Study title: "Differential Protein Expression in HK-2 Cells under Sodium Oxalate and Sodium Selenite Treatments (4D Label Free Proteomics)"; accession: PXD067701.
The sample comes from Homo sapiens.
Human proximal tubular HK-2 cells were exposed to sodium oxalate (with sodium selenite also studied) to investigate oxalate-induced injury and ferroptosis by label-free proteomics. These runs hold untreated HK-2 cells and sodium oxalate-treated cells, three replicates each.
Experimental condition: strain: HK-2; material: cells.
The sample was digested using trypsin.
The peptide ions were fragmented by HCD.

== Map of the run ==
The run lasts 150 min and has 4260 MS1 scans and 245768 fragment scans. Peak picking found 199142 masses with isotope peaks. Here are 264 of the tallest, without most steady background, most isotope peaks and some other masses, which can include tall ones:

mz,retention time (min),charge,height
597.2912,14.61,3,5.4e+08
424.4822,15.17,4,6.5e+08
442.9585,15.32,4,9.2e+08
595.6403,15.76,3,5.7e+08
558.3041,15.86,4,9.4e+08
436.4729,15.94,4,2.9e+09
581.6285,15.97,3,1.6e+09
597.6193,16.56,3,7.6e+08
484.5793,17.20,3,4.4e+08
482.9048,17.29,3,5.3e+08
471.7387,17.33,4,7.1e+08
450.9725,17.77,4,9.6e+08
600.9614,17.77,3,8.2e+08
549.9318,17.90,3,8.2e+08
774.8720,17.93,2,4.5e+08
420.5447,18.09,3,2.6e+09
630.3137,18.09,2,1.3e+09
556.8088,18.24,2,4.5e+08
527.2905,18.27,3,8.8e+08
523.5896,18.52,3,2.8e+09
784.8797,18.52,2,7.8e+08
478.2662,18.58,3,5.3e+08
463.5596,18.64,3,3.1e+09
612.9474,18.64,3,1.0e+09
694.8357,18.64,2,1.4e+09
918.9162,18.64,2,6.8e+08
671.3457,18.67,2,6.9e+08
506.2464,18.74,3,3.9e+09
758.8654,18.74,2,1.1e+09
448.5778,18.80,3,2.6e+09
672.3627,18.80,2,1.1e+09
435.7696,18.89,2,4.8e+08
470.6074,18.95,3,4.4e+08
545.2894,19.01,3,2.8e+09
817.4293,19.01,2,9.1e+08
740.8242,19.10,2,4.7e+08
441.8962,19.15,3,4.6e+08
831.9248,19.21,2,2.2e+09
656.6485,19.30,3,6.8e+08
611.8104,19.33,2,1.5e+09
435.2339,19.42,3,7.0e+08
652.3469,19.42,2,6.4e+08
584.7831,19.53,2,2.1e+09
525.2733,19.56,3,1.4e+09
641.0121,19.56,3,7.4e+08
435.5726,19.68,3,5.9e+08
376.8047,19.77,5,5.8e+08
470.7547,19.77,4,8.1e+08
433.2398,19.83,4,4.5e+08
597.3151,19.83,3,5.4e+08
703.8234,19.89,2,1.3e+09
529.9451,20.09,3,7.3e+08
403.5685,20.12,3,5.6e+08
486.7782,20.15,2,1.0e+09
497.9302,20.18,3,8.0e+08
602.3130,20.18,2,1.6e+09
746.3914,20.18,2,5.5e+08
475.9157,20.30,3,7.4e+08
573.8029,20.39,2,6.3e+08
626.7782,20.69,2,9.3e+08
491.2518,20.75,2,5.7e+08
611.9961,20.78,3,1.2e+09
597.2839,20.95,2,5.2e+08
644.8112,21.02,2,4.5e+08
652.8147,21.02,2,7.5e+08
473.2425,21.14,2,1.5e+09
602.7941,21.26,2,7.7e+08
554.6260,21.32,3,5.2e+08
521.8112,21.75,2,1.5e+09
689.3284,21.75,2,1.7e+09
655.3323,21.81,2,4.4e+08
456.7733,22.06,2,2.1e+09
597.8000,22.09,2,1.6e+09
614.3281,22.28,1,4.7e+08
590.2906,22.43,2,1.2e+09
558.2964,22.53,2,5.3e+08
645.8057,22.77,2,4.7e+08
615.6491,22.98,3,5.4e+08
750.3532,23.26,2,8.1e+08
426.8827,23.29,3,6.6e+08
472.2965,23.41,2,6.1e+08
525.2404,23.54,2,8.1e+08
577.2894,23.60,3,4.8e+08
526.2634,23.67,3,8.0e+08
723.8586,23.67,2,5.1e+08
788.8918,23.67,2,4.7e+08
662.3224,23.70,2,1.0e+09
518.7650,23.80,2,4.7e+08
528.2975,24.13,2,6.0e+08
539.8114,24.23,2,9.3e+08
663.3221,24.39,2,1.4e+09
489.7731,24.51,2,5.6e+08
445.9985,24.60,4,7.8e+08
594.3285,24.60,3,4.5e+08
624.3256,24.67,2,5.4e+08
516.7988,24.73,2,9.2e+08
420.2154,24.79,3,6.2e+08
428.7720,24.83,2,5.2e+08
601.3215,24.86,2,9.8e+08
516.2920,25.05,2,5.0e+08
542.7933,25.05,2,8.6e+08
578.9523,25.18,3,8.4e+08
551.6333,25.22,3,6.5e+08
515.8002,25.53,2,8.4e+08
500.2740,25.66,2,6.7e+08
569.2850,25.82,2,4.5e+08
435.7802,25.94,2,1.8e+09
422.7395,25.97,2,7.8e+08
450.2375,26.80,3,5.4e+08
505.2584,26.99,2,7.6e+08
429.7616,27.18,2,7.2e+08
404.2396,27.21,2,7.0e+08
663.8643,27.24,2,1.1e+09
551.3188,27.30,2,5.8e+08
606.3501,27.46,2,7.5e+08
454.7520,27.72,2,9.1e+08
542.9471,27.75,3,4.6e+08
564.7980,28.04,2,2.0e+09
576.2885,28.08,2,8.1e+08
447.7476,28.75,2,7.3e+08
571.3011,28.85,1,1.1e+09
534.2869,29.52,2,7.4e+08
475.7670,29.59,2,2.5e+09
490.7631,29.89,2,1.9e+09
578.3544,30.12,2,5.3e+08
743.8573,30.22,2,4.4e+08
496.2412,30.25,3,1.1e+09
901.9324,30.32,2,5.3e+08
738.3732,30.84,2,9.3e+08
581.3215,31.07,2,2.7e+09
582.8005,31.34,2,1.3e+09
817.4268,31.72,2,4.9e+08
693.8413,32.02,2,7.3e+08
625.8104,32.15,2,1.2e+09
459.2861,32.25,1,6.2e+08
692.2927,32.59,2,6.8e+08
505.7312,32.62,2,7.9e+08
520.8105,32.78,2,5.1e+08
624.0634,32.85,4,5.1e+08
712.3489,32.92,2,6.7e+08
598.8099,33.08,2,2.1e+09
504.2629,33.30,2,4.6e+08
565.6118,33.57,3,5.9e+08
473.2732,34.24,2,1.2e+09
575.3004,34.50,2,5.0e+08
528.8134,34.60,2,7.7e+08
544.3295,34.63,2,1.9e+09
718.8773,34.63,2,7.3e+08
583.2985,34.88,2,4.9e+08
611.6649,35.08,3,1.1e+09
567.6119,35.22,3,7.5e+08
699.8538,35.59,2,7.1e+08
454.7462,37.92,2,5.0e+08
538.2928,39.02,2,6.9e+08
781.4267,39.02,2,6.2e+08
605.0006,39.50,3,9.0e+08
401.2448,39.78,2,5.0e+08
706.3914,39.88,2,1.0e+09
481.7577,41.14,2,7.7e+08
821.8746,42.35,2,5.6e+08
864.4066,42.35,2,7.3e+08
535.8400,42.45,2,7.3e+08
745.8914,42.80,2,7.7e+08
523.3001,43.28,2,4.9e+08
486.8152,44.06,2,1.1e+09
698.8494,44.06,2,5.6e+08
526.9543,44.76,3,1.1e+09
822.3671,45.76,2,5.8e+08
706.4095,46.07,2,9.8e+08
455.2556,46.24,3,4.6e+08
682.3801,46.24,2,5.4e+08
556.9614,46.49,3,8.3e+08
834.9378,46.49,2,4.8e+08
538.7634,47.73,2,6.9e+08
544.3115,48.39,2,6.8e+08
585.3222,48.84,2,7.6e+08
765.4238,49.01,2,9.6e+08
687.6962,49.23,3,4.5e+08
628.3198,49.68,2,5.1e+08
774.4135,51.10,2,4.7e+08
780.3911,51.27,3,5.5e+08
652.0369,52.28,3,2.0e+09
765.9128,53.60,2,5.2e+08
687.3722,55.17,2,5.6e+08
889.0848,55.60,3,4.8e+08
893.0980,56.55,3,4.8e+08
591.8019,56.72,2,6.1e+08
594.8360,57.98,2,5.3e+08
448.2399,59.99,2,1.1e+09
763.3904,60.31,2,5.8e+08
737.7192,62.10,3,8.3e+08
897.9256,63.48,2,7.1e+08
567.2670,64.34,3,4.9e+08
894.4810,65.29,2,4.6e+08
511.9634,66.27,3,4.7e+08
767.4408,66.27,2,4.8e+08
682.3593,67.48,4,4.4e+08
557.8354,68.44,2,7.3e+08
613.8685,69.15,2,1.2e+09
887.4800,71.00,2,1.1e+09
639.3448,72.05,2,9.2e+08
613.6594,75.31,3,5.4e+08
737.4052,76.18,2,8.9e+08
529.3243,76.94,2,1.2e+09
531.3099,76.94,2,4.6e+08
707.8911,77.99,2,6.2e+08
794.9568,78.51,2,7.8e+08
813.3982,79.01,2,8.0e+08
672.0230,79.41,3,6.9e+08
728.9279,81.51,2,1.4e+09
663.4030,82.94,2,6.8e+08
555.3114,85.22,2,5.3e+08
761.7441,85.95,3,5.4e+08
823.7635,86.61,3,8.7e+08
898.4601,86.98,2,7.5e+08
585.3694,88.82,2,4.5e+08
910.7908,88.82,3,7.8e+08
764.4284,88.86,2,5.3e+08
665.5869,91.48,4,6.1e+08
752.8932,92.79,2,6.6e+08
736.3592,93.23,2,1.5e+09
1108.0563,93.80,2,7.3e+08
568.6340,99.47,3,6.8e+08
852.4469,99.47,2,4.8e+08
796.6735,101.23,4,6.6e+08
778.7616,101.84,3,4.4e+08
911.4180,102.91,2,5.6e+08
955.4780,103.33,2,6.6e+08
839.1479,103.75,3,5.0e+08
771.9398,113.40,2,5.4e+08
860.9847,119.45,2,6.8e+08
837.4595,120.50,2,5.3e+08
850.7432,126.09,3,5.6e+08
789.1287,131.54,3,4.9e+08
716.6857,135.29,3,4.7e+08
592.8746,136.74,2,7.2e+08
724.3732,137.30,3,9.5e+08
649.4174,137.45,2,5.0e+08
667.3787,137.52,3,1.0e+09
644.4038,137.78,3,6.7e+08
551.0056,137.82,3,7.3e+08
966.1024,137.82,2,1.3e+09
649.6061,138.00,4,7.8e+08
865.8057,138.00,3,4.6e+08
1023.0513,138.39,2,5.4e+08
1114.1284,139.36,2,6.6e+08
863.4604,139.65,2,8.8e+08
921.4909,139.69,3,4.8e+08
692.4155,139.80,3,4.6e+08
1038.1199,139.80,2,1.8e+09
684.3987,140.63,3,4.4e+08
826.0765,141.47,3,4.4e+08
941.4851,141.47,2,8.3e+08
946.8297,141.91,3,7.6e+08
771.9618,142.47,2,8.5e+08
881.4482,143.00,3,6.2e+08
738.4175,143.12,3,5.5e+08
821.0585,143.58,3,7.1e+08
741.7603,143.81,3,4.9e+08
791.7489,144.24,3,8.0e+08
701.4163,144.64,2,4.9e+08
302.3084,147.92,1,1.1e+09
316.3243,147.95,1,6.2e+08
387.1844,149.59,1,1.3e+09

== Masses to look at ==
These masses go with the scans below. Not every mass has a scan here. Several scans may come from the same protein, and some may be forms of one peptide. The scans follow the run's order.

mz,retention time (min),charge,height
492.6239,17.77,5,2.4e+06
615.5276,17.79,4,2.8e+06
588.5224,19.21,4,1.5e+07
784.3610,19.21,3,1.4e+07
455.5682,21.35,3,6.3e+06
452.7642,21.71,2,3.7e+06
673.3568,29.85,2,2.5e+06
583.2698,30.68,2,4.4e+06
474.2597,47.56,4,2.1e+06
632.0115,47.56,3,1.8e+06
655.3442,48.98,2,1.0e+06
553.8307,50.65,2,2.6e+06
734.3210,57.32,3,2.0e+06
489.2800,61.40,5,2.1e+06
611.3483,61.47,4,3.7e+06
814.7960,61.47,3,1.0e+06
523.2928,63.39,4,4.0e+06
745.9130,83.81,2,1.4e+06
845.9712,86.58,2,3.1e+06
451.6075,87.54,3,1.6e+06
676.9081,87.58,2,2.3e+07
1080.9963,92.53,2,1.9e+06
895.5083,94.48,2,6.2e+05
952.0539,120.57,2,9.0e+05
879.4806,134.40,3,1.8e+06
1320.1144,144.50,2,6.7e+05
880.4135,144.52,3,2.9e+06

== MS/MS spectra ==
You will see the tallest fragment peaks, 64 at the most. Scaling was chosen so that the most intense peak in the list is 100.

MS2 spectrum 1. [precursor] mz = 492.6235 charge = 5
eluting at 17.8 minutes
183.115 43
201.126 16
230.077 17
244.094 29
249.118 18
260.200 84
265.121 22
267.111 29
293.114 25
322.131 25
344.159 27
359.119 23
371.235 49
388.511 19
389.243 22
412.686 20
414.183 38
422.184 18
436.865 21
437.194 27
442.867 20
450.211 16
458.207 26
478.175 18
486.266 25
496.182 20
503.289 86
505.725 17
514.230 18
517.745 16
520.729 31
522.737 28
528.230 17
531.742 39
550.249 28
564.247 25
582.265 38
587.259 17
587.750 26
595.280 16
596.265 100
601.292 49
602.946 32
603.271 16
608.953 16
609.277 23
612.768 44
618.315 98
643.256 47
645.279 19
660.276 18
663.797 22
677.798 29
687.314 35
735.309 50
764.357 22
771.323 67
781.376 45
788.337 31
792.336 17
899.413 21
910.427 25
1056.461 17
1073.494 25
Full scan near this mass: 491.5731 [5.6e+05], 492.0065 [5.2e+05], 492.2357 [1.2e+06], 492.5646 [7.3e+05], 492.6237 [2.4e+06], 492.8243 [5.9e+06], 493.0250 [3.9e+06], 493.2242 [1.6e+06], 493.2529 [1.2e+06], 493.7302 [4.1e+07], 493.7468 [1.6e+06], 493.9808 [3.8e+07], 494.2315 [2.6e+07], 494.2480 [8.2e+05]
Peptide candidates:
1. EVLWHC[Carbamidomethyl]HLC[Carbamidomethyl]PSSEHHQSC[Carbamidomethyl]R (confidence 90%)
What each peak is:
422.184	y3
550.249	y4
687.314	y5
344.159	y5^2+
412.686	y6^2+
520.729	y8^2+
564.247	y9^2+
612.768	y10^2+
267.111	y4-NH3^2+
609.277	b9-H2O^2+
201.126	a2

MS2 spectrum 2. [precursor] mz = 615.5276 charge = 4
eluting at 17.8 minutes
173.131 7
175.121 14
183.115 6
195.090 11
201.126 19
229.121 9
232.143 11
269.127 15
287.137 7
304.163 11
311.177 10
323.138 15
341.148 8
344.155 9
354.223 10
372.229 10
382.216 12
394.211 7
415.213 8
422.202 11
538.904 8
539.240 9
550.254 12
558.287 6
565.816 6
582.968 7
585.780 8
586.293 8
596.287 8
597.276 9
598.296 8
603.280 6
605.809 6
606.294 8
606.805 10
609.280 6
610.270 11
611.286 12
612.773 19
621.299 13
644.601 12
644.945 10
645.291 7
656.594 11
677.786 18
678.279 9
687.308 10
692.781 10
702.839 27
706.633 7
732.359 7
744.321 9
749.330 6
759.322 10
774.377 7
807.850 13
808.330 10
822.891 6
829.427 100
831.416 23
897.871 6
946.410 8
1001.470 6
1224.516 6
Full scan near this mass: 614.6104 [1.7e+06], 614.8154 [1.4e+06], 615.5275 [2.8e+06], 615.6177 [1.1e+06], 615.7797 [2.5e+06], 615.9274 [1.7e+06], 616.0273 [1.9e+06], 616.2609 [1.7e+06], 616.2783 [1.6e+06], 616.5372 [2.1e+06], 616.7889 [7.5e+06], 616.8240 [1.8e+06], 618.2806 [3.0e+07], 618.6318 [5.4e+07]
Same neutral mass as scan 1, at another charge and at about the same time. The peaks in common include scan 1's y4, y5, y5^2+ and y10^2+.
Peptide candidates:
1. EVLWHC[Carbamidomethyl]HLC[Carbamidomethyl]PSSEHHQSC[Carbamidomethyl]R (confidence 99%)
What each peak is:
175.121	y1
550.254	y4
687.308	y5
344.155	y5^2+
1224.516	y10
612.773	y10^2+
692.781	y11^2+
749.330	y12^2+
897.871	y14^2+
644.601	y15^3+
706.633	y16^3+
744.321	y17^3+
229.121	b2
609.280	b9-H2O^2+
946.410	b15-H2O^2+
201.126	a2

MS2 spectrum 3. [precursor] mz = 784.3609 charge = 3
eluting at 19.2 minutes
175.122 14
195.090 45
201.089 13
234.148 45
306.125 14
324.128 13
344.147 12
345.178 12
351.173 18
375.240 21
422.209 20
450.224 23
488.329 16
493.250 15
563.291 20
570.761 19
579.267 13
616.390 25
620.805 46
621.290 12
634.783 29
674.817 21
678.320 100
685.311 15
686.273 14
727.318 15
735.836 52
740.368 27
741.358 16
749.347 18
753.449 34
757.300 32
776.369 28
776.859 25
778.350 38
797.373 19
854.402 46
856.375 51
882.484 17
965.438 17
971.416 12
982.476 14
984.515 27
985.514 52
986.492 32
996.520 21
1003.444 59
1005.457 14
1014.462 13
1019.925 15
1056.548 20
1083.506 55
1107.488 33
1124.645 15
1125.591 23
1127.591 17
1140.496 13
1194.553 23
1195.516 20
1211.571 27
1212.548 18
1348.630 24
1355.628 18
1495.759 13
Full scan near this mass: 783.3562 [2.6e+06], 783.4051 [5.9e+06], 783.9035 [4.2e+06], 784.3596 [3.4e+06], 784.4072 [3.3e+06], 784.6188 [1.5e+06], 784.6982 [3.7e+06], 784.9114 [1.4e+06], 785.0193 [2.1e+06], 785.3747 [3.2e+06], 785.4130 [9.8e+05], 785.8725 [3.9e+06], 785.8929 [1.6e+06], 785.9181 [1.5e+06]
Peptide candidates:
1. HGESGSMAVFHQTQGPSYSESK (confidence 99%)
What each peak is:
234.148	y2
450.224	y4
797.373	y7
854.402	y8
982.476	y9
1083.506	y10
1211.571	y11
1348.630	y12
674.817	y12^2+
1014.462	y19^2+
1107.488	y21^2+
195.090	b2
324.128	b3
686.273	b7
757.300	b8
856.375	b9
1003.444	b10
1140.496	b11
570.761	b11^2+
634.783	b12^2+
685.311	b13^2+
749.347	b14^2+
345.178	y3-H2O
965.438	y9-NH3
1194.553	y11-NH3
1005.457	y19-H2O^2+
306.125	b3-H2O
778.350	precursor-H2O^3+

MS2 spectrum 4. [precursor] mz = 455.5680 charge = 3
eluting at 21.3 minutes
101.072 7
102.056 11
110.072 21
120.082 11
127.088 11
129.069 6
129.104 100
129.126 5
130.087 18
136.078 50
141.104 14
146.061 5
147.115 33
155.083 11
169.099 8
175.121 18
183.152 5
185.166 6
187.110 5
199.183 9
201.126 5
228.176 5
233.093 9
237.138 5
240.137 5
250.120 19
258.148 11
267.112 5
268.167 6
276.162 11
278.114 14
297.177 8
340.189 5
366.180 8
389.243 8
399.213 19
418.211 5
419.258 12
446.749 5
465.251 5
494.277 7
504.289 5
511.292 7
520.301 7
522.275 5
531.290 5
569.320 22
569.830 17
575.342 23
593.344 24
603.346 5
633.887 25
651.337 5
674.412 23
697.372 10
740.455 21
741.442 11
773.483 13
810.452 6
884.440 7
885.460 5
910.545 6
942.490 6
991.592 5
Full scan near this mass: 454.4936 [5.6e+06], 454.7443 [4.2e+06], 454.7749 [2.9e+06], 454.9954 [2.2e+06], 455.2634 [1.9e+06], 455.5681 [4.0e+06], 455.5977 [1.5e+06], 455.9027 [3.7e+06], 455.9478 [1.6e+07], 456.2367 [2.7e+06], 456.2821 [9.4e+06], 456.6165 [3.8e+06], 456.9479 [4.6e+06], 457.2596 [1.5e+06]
Peptide candidates:
1. NYYNLQGISHR (confidence 99%)
What each peak is:
175.121	y1
399.213	y3
569.320	y5
697.372	y6
810.452	y7
278.114	b2
494.277	y4-H2O
340.189	y6-H2O^2+
250.120	a2
240.137	int GIS-H2O
258.148	int GIS
101.072	imm(Q)
110.072	imm(H)
136.078	imm(Y)

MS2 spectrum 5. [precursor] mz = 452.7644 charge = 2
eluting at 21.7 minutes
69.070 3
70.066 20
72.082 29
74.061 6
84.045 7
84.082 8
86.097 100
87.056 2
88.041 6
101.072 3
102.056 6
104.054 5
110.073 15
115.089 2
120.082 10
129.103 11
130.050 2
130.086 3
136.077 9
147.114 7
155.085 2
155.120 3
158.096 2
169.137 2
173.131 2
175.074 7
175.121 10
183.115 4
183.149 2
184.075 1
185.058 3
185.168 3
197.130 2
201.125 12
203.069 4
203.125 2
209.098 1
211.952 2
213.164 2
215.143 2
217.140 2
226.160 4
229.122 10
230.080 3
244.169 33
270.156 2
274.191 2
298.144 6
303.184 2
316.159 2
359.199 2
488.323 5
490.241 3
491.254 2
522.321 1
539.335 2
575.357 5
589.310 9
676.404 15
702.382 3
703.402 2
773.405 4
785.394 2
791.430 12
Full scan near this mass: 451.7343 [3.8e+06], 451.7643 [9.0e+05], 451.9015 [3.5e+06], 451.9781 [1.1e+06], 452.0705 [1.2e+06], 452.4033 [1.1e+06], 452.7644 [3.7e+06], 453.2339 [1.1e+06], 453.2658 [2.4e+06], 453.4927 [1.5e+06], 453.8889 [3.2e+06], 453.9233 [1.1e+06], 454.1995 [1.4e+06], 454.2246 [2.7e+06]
Peptide candidates:
1. IDTSTIVR (confidence 99%)
What each peak is:
175.121	y1
274.191	y2
488.323	y4
575.357	y5
676.404	y6
791.430	y7
229.122	b2
158.096	y1-NH3
201.125	a2
185.168	int IV-CO
197.130	int TI-H2O
213.164	int IV
215.143	int TI
72.082	imm(V)
74.061	imm(T)
86.097	imm(L/I)
88.041	imm(D)

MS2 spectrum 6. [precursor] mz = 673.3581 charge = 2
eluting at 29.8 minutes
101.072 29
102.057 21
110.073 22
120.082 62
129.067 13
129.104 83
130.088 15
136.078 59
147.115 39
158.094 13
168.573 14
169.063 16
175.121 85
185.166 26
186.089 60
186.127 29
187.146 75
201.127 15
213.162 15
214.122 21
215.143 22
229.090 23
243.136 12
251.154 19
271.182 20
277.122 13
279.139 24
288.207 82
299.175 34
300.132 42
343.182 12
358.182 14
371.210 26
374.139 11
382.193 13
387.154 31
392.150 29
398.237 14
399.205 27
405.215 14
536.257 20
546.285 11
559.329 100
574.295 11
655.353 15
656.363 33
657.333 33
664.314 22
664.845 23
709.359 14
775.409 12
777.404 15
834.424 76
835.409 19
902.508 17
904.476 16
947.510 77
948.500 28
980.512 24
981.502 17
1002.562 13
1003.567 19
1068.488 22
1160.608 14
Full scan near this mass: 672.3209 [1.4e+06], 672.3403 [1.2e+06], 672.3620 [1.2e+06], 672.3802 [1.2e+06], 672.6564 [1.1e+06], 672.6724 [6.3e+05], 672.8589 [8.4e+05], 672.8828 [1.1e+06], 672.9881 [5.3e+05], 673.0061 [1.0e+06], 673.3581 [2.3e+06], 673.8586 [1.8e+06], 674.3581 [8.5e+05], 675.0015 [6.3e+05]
Peptide candidates:
1. GQNVIGLQMGSNK (confidence 99%)
What each peak is:
147.115	y1
405.215	y4
536.257	y5
664.314	y6
777.404	y7
834.424	y8
947.510	y9
1160.608	y11
186.089	b2
300.132	b3
399.205	b4
129.104	y1-H2O
130.088	y1-NH3
169.063	b2-NH3
980.512	b10-H2O
981.502	b10-NH3
158.094	a2
371.210	a4
664.845	precursor-NH3^2+
299.175	int GLQ
101.072	imm(Q)

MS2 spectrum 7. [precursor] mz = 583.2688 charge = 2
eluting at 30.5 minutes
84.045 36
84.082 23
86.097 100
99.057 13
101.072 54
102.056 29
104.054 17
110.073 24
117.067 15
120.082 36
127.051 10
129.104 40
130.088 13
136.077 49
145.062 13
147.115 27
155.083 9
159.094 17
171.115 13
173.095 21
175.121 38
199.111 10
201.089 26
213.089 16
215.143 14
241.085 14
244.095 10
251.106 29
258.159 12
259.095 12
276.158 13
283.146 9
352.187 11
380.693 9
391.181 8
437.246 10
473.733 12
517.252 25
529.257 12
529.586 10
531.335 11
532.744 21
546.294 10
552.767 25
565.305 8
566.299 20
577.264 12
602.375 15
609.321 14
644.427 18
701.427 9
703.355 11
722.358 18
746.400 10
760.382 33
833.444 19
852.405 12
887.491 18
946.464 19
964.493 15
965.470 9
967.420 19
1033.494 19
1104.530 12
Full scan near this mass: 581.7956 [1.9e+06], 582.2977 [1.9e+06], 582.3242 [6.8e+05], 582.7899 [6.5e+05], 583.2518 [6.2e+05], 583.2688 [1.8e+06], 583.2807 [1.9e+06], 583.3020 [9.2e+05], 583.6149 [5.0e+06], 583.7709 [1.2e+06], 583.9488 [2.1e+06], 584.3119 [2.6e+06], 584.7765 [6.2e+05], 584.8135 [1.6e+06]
Peptide candidates:
1. TPDFQWDEK (confidence 95%)
What each peak is:
147.115	y1
276.158	y2
391.181	y3
577.264	y4
852.405	y6
967.420	y7
532.744	y8^2+
199.111	b2
129.104	y1-H2O
130.088	y1-NH3
171.115	a2
84.045	imm(E-H2O)
84.082	imm(K-NH3)
101.072	imm(Q)
102.056	imm(E)
120.082	imm(F)
159.094	imm(W)

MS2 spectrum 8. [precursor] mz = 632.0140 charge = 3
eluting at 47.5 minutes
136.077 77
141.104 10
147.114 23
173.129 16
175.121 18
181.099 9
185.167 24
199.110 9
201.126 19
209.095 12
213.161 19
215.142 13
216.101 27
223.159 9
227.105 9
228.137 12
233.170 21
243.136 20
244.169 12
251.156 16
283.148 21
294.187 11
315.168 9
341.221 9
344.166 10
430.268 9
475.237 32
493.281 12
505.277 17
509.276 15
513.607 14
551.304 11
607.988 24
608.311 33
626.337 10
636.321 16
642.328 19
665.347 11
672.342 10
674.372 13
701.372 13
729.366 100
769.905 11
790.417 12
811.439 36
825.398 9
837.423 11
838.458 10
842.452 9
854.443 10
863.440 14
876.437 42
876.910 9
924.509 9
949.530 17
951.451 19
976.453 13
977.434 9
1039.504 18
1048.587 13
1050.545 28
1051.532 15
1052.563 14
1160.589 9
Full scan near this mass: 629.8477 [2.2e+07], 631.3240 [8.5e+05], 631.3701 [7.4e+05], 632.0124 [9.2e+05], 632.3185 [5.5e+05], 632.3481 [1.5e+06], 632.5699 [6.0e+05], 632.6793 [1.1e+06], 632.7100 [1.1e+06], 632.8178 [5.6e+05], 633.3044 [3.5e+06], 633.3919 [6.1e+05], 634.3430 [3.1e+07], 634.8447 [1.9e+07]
Peptide candidates:
1. LELHIQGFNISHTQTR (confidence 99%)
What each peak is:
175.121	y1
505.277	y4
729.366	y6
842.452	y7
1160.589	y10
701.372	y12^2+
769.905	y13^2+
513.607	y13^3+
243.136	b2
493.281	b4
1052.563	b9
636.321	y11-NH3^2+
215.142	a2
626.337	precursor-NH3^3+
315.168	int NIS

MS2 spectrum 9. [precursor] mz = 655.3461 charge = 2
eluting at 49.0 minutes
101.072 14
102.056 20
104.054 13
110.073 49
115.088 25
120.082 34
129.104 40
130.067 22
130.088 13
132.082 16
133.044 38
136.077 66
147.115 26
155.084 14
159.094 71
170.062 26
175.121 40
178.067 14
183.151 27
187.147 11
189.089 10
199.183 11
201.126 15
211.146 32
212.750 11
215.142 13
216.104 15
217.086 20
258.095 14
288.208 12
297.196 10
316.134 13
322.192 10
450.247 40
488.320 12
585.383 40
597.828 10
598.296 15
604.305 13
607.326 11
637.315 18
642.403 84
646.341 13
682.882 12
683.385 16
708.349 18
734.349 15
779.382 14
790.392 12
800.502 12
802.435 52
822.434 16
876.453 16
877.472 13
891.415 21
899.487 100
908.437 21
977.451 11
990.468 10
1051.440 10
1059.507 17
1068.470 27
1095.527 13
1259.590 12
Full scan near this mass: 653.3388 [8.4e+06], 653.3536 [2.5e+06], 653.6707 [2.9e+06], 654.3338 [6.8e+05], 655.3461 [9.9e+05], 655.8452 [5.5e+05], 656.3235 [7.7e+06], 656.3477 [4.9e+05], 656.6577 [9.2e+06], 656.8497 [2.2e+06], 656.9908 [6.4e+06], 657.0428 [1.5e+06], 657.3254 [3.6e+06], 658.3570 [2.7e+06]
Peptide candidates: unassigned

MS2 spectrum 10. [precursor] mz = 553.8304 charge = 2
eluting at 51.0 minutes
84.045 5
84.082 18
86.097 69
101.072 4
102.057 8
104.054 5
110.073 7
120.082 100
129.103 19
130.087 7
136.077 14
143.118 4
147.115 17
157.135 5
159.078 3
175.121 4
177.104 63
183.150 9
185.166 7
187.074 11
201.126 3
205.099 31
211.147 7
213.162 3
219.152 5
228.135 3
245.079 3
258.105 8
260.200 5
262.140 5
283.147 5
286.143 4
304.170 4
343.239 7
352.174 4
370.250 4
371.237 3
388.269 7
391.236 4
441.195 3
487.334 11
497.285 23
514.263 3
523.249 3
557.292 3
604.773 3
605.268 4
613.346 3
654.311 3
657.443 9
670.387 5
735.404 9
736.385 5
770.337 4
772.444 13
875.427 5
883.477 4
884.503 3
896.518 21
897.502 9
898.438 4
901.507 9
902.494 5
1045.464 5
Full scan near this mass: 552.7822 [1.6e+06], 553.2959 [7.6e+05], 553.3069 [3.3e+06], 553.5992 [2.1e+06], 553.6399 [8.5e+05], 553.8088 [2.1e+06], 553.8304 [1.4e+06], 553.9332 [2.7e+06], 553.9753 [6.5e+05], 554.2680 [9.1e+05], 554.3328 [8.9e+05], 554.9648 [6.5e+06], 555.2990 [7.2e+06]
Peptide candidates: no reliable match

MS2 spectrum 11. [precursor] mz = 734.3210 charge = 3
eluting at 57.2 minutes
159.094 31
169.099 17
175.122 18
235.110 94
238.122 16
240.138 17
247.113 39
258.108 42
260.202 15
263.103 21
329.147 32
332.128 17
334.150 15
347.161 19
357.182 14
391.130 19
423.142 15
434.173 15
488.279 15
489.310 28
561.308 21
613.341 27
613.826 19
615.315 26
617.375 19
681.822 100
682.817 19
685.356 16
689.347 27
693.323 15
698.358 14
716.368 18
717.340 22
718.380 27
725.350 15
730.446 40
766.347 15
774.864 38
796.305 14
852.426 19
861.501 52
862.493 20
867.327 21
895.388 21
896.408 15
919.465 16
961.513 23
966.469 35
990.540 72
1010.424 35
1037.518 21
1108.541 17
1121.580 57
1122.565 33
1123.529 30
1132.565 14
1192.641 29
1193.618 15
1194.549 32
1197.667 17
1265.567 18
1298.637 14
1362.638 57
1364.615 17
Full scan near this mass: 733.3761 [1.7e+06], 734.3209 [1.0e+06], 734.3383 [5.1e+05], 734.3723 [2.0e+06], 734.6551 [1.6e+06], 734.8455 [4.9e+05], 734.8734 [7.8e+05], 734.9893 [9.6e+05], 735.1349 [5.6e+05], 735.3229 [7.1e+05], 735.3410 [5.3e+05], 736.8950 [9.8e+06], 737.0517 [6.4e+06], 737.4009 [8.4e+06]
Peptide candidates:
1. DFC[Carbamidomethyl]TEWPAALDSDEKC[Carbamidomethyl]EK (confidence 90%)
What each peak is:
693.323	y5
347.161	y5^2+
895.388	y7
1010.424	y8
1194.549	y10
1265.567	y11
1362.638	y12
681.822	y12^2+
774.864	y13^2+
263.103	b2
423.142	b3
766.347	y13-NH3^2+
235.110	a2
240.138	int PAA
391.130	int C[Carbamidomethyl]TE
159.094	imm(W)

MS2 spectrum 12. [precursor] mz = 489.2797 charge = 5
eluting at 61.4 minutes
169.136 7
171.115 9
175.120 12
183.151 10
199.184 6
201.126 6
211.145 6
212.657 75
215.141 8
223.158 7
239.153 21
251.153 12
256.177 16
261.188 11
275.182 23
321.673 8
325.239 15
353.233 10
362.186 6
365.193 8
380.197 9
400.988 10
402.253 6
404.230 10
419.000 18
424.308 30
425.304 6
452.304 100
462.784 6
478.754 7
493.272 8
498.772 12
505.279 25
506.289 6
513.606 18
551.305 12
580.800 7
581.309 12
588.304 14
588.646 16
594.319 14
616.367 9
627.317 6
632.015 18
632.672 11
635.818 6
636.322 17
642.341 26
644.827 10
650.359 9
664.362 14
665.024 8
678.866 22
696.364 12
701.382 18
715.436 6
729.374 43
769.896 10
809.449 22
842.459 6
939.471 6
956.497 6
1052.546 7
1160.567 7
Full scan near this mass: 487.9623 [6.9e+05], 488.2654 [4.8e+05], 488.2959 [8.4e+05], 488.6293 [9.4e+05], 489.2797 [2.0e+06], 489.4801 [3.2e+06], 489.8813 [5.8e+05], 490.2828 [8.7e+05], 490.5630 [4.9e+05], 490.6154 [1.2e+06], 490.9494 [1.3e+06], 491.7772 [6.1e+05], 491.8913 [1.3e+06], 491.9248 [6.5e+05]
Relative to scan 8, the neutral mass is about 548.34 Da heavier. The peaks in common include that scan's y1, y4, y6, y7, y12^2+, y13^2+ and y13^3+.
Peptide candidates:
1. VRPVPLELHIQGFNISHTQTR (confidence 99%)
What each peak is:
175.120	y1
404.230	y3
505.279	y4
642.341	y5
321.673	y5^2+
729.374	y6
365.193	y6^2+
842.459	y7
956.497	y8
478.754	y8^2+
580.800	y10^2+
644.827	y11^2+
701.382	y12^2+
769.896	y13^2+
513.606	y13^3+
551.305	y14^3+
594.319	y15^3+
632.015	y16^3+
664.362	y17^3+
256.177	b2
353.233	b3
452.304	b4
275.182	b5^2+
939.471	y8-NH3
635.818	y11-H2O^2+
636.322	y11-NH3^2+
239.153	b2-NH3
325.239	a3
424.308	a4
183.151	int PL-CO
201.126	int IS
211.145	int PL
223.158	int LH-CO
251.153	int LH
362.186	int ELH-H2O
380.197	int ELH

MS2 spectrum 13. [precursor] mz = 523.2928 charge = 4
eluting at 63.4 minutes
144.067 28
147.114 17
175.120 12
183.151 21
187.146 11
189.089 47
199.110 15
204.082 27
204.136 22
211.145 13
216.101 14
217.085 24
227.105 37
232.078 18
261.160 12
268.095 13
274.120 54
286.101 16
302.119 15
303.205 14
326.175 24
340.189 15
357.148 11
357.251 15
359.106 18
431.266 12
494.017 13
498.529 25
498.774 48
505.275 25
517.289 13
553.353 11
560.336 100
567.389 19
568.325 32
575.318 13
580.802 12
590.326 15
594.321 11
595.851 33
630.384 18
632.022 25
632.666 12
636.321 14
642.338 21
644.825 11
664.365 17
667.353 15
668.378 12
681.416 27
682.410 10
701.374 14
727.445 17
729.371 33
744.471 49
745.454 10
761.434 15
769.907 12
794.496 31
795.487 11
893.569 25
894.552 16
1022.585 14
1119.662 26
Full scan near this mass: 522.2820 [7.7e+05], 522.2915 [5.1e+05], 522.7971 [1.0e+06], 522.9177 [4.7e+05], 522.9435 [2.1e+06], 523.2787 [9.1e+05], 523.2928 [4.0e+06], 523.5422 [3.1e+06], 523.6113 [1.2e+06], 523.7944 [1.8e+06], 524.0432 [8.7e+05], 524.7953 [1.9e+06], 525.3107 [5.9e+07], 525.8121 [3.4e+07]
Relative to scan 8, this peptide measures about 196.12 Da heavier. Recurring here: that scan's y1, y4, y6, y12^2+ and y13^2+.
Peptide candidates:
1. VPLELHIQGFNISHTQTR (confidence 90%)
What each peak is:
175.120	y1
505.275	y4
642.338	y5
729.371	y6
580.802	y10^2+
644.825	y11^2+
701.374	y12^2+
769.907	y13^2+
594.321	y15^3+
664.365	y17^3+
636.321	y11-NH3^2+

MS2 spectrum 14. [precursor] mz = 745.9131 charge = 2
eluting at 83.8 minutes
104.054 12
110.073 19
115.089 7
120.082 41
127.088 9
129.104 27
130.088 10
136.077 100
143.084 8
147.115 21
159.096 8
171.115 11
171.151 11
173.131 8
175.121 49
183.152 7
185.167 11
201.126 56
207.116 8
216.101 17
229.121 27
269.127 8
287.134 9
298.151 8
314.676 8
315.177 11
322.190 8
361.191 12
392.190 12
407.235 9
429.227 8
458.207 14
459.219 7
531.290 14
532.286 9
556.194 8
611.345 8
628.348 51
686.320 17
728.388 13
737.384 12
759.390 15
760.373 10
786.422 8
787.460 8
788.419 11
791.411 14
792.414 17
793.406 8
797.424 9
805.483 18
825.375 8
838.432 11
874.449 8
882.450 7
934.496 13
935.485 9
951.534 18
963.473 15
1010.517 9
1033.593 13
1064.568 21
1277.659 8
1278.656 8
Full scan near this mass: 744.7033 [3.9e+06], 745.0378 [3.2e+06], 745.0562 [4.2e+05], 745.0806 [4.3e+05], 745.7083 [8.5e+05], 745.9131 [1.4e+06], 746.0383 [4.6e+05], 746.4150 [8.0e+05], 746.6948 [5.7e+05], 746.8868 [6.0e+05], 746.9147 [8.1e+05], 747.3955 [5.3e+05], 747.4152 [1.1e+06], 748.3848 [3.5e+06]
Peptide candidates:
1. GREDLDVLGLTFR (confidence 25%)
2. other (confidence 75%)
What each peak is:
175.121	y1
322.190	y2
805.483	y7
1033.593	y9
1277.659	y11
458.207	b4
686.320	b6
315.177	a3
737.384	precursor-NH3^2+
120.082	imm(F)
1278.656	y11 M+1

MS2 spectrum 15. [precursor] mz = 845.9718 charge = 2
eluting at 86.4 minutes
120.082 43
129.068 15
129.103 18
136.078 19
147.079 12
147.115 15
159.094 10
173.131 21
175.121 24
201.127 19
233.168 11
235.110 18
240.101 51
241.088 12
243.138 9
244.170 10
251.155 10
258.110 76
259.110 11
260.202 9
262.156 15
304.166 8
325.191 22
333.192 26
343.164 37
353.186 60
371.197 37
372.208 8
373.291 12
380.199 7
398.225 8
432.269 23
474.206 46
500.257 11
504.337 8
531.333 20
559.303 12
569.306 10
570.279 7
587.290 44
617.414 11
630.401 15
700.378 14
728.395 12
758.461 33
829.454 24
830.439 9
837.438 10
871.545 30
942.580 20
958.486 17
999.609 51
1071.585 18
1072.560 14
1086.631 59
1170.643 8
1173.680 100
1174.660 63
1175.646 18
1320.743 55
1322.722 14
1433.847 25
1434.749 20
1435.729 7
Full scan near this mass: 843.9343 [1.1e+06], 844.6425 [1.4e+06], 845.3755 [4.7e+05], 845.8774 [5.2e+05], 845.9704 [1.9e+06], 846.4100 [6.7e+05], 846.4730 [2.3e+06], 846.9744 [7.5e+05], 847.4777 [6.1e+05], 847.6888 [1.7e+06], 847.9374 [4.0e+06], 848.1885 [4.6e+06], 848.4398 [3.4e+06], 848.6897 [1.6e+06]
Peptide candidates:
1. EQLFSSGAIQVVVASR (confidence 99%)
What each peak is:
175.121	y1
262.156	y2
333.192	y3
432.269	y4
531.333	y5
630.401	y6
758.461	y7
871.545	y8
942.580	y9
999.609	y10
1086.631	y11
1173.680	y12
1320.743	y13
1433.847	y14
258.110	b2
371.197	b3
240.101	b2-H2O
241.088	b2-NH3
353.186	b3-H2O
500.257	b4-H2O
587.290	b5-H2O
129.068	int GA
235.110	int FS
120.082	imm(F)

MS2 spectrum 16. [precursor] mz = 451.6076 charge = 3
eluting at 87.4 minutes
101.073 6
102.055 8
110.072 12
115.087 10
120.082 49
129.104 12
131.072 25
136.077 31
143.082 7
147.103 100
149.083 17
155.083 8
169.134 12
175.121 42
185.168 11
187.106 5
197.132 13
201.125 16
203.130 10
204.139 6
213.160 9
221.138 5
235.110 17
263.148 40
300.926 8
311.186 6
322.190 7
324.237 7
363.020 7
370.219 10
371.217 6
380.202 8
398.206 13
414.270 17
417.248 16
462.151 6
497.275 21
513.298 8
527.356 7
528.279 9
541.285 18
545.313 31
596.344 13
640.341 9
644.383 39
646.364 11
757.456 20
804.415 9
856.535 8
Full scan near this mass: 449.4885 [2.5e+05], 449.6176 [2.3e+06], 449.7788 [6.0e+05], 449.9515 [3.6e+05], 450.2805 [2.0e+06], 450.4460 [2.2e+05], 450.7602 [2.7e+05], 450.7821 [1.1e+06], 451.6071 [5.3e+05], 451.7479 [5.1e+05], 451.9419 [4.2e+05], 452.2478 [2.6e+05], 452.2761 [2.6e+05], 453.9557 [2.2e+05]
Peptide candidates:
1. SGGPVVVLVQLER (confidence 99%)
What each peak is:
175.121	y1
417.248	y3
545.313	y4
644.383	y5
757.456	y6
856.535	y7
398.206	b5
497.275	b6
596.344	b7
528.279	y4-NH3
370.219	y6-H2O^2+
380.202	b5-H2O
102.055	imm(E)

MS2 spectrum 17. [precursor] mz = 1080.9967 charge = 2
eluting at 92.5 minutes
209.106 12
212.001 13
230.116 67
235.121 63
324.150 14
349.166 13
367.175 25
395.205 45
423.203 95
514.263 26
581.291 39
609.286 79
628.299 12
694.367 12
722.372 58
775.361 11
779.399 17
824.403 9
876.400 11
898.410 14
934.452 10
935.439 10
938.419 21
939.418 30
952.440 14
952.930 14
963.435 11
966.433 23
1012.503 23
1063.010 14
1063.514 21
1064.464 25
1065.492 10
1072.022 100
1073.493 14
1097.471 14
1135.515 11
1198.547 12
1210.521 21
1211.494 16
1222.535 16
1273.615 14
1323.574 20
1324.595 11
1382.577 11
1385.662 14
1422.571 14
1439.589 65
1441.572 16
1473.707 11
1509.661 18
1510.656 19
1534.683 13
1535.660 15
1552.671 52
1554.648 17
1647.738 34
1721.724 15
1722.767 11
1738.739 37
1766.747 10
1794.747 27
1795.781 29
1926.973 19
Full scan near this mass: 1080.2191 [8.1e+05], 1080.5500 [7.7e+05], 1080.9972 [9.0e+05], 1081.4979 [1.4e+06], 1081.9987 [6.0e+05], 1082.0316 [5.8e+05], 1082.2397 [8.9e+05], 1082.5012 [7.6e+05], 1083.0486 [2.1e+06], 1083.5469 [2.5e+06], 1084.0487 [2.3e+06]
Peptide candidates:
1. DVAHWLGC[Carbamidomethyl]SATSTFNFHPN (confidence 99%)
What each peak is:
230.116	y2
367.175	y3
775.361	y6
876.400	y7
963.435	y8
1064.464	y9
1135.515	y10
1222.535	y11
1382.577	y12
1439.589	y13
1552.671	y14
1738.739	y15
938.419	y16^2+
423.203	b4
609.286	b5
722.372	b6
779.399	b7
939.418	b8
1097.471	b10
1198.547	b11
1647.738	b15
966.433	b17^2+
349.166	y3-H2O
1422.571	y13-NH3
1534.683	y14-H2O
1535.660	y14-NH3
1721.724	y15-NH3
395.205	a4
694.367	a6
209.106	int AH
235.121	int HP

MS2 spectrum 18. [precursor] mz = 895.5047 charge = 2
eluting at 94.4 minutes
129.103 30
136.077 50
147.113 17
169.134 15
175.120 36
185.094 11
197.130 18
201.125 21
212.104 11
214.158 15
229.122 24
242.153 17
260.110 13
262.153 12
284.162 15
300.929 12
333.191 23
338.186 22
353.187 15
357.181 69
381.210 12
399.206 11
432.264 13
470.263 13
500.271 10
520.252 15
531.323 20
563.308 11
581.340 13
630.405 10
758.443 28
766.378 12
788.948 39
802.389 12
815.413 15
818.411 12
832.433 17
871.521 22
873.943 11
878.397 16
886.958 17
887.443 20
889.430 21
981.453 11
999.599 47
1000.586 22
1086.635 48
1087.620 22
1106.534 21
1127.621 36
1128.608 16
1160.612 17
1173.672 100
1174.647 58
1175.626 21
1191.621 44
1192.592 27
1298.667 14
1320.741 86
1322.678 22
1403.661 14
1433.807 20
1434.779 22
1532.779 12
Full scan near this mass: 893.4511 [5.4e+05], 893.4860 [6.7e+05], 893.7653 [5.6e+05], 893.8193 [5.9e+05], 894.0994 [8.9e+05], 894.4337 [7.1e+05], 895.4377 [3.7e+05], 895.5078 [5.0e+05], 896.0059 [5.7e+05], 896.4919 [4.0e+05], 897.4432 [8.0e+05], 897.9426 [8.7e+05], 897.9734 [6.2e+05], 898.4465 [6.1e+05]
Compared with scan 15, this peptide measures about 99.07 Da heavier. Shared peaks include that scan's y3, y4, y5, y6, y10, y11, y12 and y13. Moved by the same mass: that scan's b2 to 357.181 (b3 here), b3 to 470.263 (b4 here).
Peptide candidates:
1. VEQLFSSGAIQVVVASR (confidence 99%)
What each peak is:
175.120	y1
262.153	y2
333.191	y3
432.264	y4
531.323	y5
630.405	y6
758.443	y7
871.521	y8
999.599	y10
1086.635	y11
1173.672	y12
1320.741	y13
1433.807	y14
229.122	b2
357.181	b3
470.263	b4
1160.612	b11
201.125	a2
214.158	int QL-CO
242.153	int QL

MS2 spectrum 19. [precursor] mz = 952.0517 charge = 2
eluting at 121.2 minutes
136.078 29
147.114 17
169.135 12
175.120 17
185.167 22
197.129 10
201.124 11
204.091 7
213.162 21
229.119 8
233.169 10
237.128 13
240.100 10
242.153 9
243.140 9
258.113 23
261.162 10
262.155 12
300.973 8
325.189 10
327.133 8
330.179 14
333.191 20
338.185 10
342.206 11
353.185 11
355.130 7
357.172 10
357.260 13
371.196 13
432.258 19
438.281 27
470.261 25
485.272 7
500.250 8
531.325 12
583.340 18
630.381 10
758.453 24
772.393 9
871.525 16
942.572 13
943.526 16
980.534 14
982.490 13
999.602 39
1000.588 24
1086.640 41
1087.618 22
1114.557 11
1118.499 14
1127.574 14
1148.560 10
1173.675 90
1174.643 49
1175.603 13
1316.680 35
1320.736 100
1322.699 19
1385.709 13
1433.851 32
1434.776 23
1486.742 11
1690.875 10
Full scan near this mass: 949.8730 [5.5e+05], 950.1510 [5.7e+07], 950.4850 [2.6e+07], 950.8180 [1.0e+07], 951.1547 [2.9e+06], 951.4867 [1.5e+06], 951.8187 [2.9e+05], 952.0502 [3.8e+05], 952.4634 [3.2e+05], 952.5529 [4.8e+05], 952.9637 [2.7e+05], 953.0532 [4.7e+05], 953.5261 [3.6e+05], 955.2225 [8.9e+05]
Relative to scan 18, this peptide measures about 113.09 Da heavier. Recurring here: scan 18's y4, y5, y7, y8, y10, y11, y12 and y13.
Peptide candidates:
1. LVEQLFSSGAIQVVVASR (confidence 99%)
What each peak is:
175.120	y1
262.155	y2
333.191	y3
432.258	y4
531.325	y5
630.381	y6
758.453	y7
871.525	y8
942.572	y9
999.602	y10
1086.640	y11
1173.675	y12
1320.736	y13
213.162	b2
342.206	b3
470.261	b4
583.340	b5
185.167	a2
943.526	precursor-NH3^2+
201.124	int VE-CO
229.119	int VE
242.153	int QL
261.162	int LF
353.185	int EQL-H2O
371.196	int EQL

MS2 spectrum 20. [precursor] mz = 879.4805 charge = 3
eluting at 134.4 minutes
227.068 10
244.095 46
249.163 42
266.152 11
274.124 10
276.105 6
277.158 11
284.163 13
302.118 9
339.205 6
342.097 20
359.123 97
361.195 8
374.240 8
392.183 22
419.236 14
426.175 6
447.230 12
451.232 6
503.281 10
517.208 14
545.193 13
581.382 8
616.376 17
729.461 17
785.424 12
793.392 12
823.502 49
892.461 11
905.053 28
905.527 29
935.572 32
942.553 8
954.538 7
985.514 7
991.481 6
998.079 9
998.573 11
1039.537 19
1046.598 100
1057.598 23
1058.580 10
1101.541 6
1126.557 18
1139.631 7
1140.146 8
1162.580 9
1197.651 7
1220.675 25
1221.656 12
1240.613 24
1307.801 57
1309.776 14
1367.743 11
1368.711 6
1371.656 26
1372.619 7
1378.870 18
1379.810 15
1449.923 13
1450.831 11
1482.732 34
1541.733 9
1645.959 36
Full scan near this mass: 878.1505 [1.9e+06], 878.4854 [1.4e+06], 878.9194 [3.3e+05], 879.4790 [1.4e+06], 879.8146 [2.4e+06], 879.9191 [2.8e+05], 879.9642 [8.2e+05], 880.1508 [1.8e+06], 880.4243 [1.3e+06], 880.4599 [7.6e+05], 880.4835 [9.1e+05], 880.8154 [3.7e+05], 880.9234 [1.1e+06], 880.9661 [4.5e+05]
Peptide candidates:
1. DQDWPSVYPVAAPFKPSAVPLPVR (confidence 90%)
What each peak is:
581.382	y5
935.572	y9
1307.801	y12
1645.959	y16
823.502	y16^2+
998.079	y19^2+
1046.598	y20^2+
1139.631	y21^2+
244.095	b2
359.123	b3
545.193	b4
227.068	b2-NH3
342.097	b3-NH3
517.208	a4
266.152	int PSV-H2O
284.163	int PSV
339.205	int PVAA
998.573	y19^2+ M+1

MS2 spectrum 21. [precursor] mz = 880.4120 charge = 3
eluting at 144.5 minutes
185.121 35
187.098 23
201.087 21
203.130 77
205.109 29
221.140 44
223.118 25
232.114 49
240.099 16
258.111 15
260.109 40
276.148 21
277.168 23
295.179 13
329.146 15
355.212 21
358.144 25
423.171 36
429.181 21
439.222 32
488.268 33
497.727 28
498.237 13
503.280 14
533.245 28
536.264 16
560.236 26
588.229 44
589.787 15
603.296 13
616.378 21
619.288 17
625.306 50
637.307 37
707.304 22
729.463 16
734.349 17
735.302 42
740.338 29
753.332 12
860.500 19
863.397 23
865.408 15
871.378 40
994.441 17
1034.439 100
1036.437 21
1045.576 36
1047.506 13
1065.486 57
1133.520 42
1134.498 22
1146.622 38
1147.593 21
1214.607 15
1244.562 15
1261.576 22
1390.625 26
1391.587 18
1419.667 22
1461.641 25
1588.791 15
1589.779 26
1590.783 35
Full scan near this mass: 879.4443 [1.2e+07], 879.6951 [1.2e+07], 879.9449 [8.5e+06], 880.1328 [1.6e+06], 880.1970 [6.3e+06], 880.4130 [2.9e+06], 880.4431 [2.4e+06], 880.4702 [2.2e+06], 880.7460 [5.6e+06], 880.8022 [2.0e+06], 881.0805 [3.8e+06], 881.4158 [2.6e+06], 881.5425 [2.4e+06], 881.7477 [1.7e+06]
Peptide candidates:
1. C[Carbamidomethyl]VYITPMEALAEQVYMDWYEK (confidence 99%)
What each peak is:
439.222	y3
625.306	y4
740.338	y5
871.378	y6
1034.439	y7
1133.520	y8
1261.576	y9
1390.625	y10
1461.641	y11
260.109	b2
423.171	b3
536.264	b4
637.307	b5
734.349	b6
865.408	b7
994.441	b8
1065.486	b9
1244.562	y9-NH3
619.288	b5-H2O
232.114	a2
358.144	int PME
429.181	int PMEA

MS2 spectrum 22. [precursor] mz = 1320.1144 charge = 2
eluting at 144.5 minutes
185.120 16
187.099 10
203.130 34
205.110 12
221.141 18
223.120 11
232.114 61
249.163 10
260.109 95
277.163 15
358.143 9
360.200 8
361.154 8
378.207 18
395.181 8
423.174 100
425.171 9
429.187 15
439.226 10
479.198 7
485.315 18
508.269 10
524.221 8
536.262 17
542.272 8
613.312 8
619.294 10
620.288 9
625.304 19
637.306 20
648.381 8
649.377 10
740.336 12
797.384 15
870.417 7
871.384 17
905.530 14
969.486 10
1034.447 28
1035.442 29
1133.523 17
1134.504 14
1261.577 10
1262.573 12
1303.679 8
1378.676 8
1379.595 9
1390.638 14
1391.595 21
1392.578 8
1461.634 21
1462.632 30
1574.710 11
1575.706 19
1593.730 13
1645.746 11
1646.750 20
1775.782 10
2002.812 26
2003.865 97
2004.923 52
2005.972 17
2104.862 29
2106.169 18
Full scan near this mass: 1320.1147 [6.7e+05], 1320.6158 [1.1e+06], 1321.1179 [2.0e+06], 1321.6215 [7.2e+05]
Same neutral mass as scan 21, in a different charge state and at about the same time. Recurring here: scan 21's y4, y5, y6, y7, y8, y9, y10 and y11.
Peptide candidates:
1. C[Carbamidomethyl]VYITPMEALAEQVYMDWYEK (confidence 99%)
What each peak is:
439.226	y3
625.304	y4
740.336	y5
871.384	y6
1034.447	y7
1133.523	y8
1261.577	y9
1390.638	y10
1461.634	y11
1574.710	y12
1645.746	y13
260.109	b2
423.174	b3
536.262	b4
637.306	b5
1378.676	b12
619.294	b5-H2O
232.114	a2
395.181	a3
378.207	int YIT
429.187	int PMEA
479.198	int WYE
542.272	int PMEAL
613.312	int PMEALA
1035.442	y7 M+1
1262.573	y9 M+1
1462.632	y11 M+1
1575.706	y12 M+1
1646.750	y13 M+1

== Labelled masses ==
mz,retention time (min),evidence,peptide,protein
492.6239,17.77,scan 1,EVLWHC[Carbamidomethyl]HLC[Carbamidomethyl]PSSEHHQSC[Carbamidomethyl]R,PVR
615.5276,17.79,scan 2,EVLWHC[Carbamidomethyl]HLC[Carbamidomethyl]PSSEHHQSC[Carbamidomethyl]R,PVR
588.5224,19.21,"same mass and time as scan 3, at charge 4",HGESGSMAVFHQTQGPSYSESK,PVR (or a close relative)
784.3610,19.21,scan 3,HGESGSMAVFHQTQGPSYSESK,PVR (or a close relative)
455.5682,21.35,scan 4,NYYNLQGISHR,SNRNP200
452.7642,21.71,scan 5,IDTSTIVR,STRN
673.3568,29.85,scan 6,GQNVIGLQMGSNK,TAGLN3
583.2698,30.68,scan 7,TPDFQWDEK,SNRNP200
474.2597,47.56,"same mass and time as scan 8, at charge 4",LELHIQGFNISHTQTR,SNRNP200
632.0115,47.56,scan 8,LELHIQGFNISHTQTR,SNRNP200
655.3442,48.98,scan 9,no label,-
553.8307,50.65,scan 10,no label,-
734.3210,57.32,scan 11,DFC[Carbamidomethyl]TEWPAALDSDEKC[Carbamidomethyl]EK,MRPS35
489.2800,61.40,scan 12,VRPVPLELHIQGFNISHTQTR,SNRNP200
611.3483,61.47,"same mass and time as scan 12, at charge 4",VRPVPLELHIQGFNISHTQTR,SNRNP200
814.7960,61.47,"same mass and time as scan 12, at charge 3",VRPVPLELHIQGFNISHTQTR,SNRNP200
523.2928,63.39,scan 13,VPLELHIQGFNISHTQTR,SNRNP200
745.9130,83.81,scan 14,GREDLDVLGLTFR (only a guess),"ARRB1, if the peptide is right"
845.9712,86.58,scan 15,EQLFSSGAIQVVVASR,SNRNP200
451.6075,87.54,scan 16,SGGPVVVLVQLER,SNRNP200
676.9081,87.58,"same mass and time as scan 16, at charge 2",SGGPVVVLVQLER,SNRNP200
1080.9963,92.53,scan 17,DVAHWLGC[Carbamidomethyl]SATSTFNFHPN,SNRNP200
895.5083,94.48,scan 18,VEQLFSSGAIQVVVASR,SNRNP200
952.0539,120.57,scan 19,LVEQLFSSGAIQVVVASR,SNRNP200
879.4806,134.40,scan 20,DQDWPSVYPVAAPFKPSAVPLPVR,MRPS35
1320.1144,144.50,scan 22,C[Carbamidomethyl]VYITPMEALAEQVYMDWYEK,SNRNP200
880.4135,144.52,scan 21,C[Carbamidomethyl]VYITPMEALAEQVYMDWYEK,SNRNP200

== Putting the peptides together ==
- Scans 1, 2 and 3: 2 peptides of Isoform Delta of Poliovirus receptor (PVR, P15151-4). These scans cover residues 69-90 and 373-391 of its 392 residues. 1 of the peptides could also come from a close relative.
- Scans 4, 7, 8, 12, 13, 15, 16, 17, 18, 19, 21 and 22: 11 peptides of U5 small nuclear ribonucleoprotein 200 kDa helicase (SNRNP200, O75643). These scans cover residues 1205-1213, 1376-1396, 1499-1538, 1631-1648, 1769-1779 and 2031-2043 of its 2136 residues.
- Scans 11 and 20: 2 peptides of Small ribosomal subunit protein mS35 (MRPS35, P82673). These scans cover residues 63-86 and 128-145 of its 323 residues.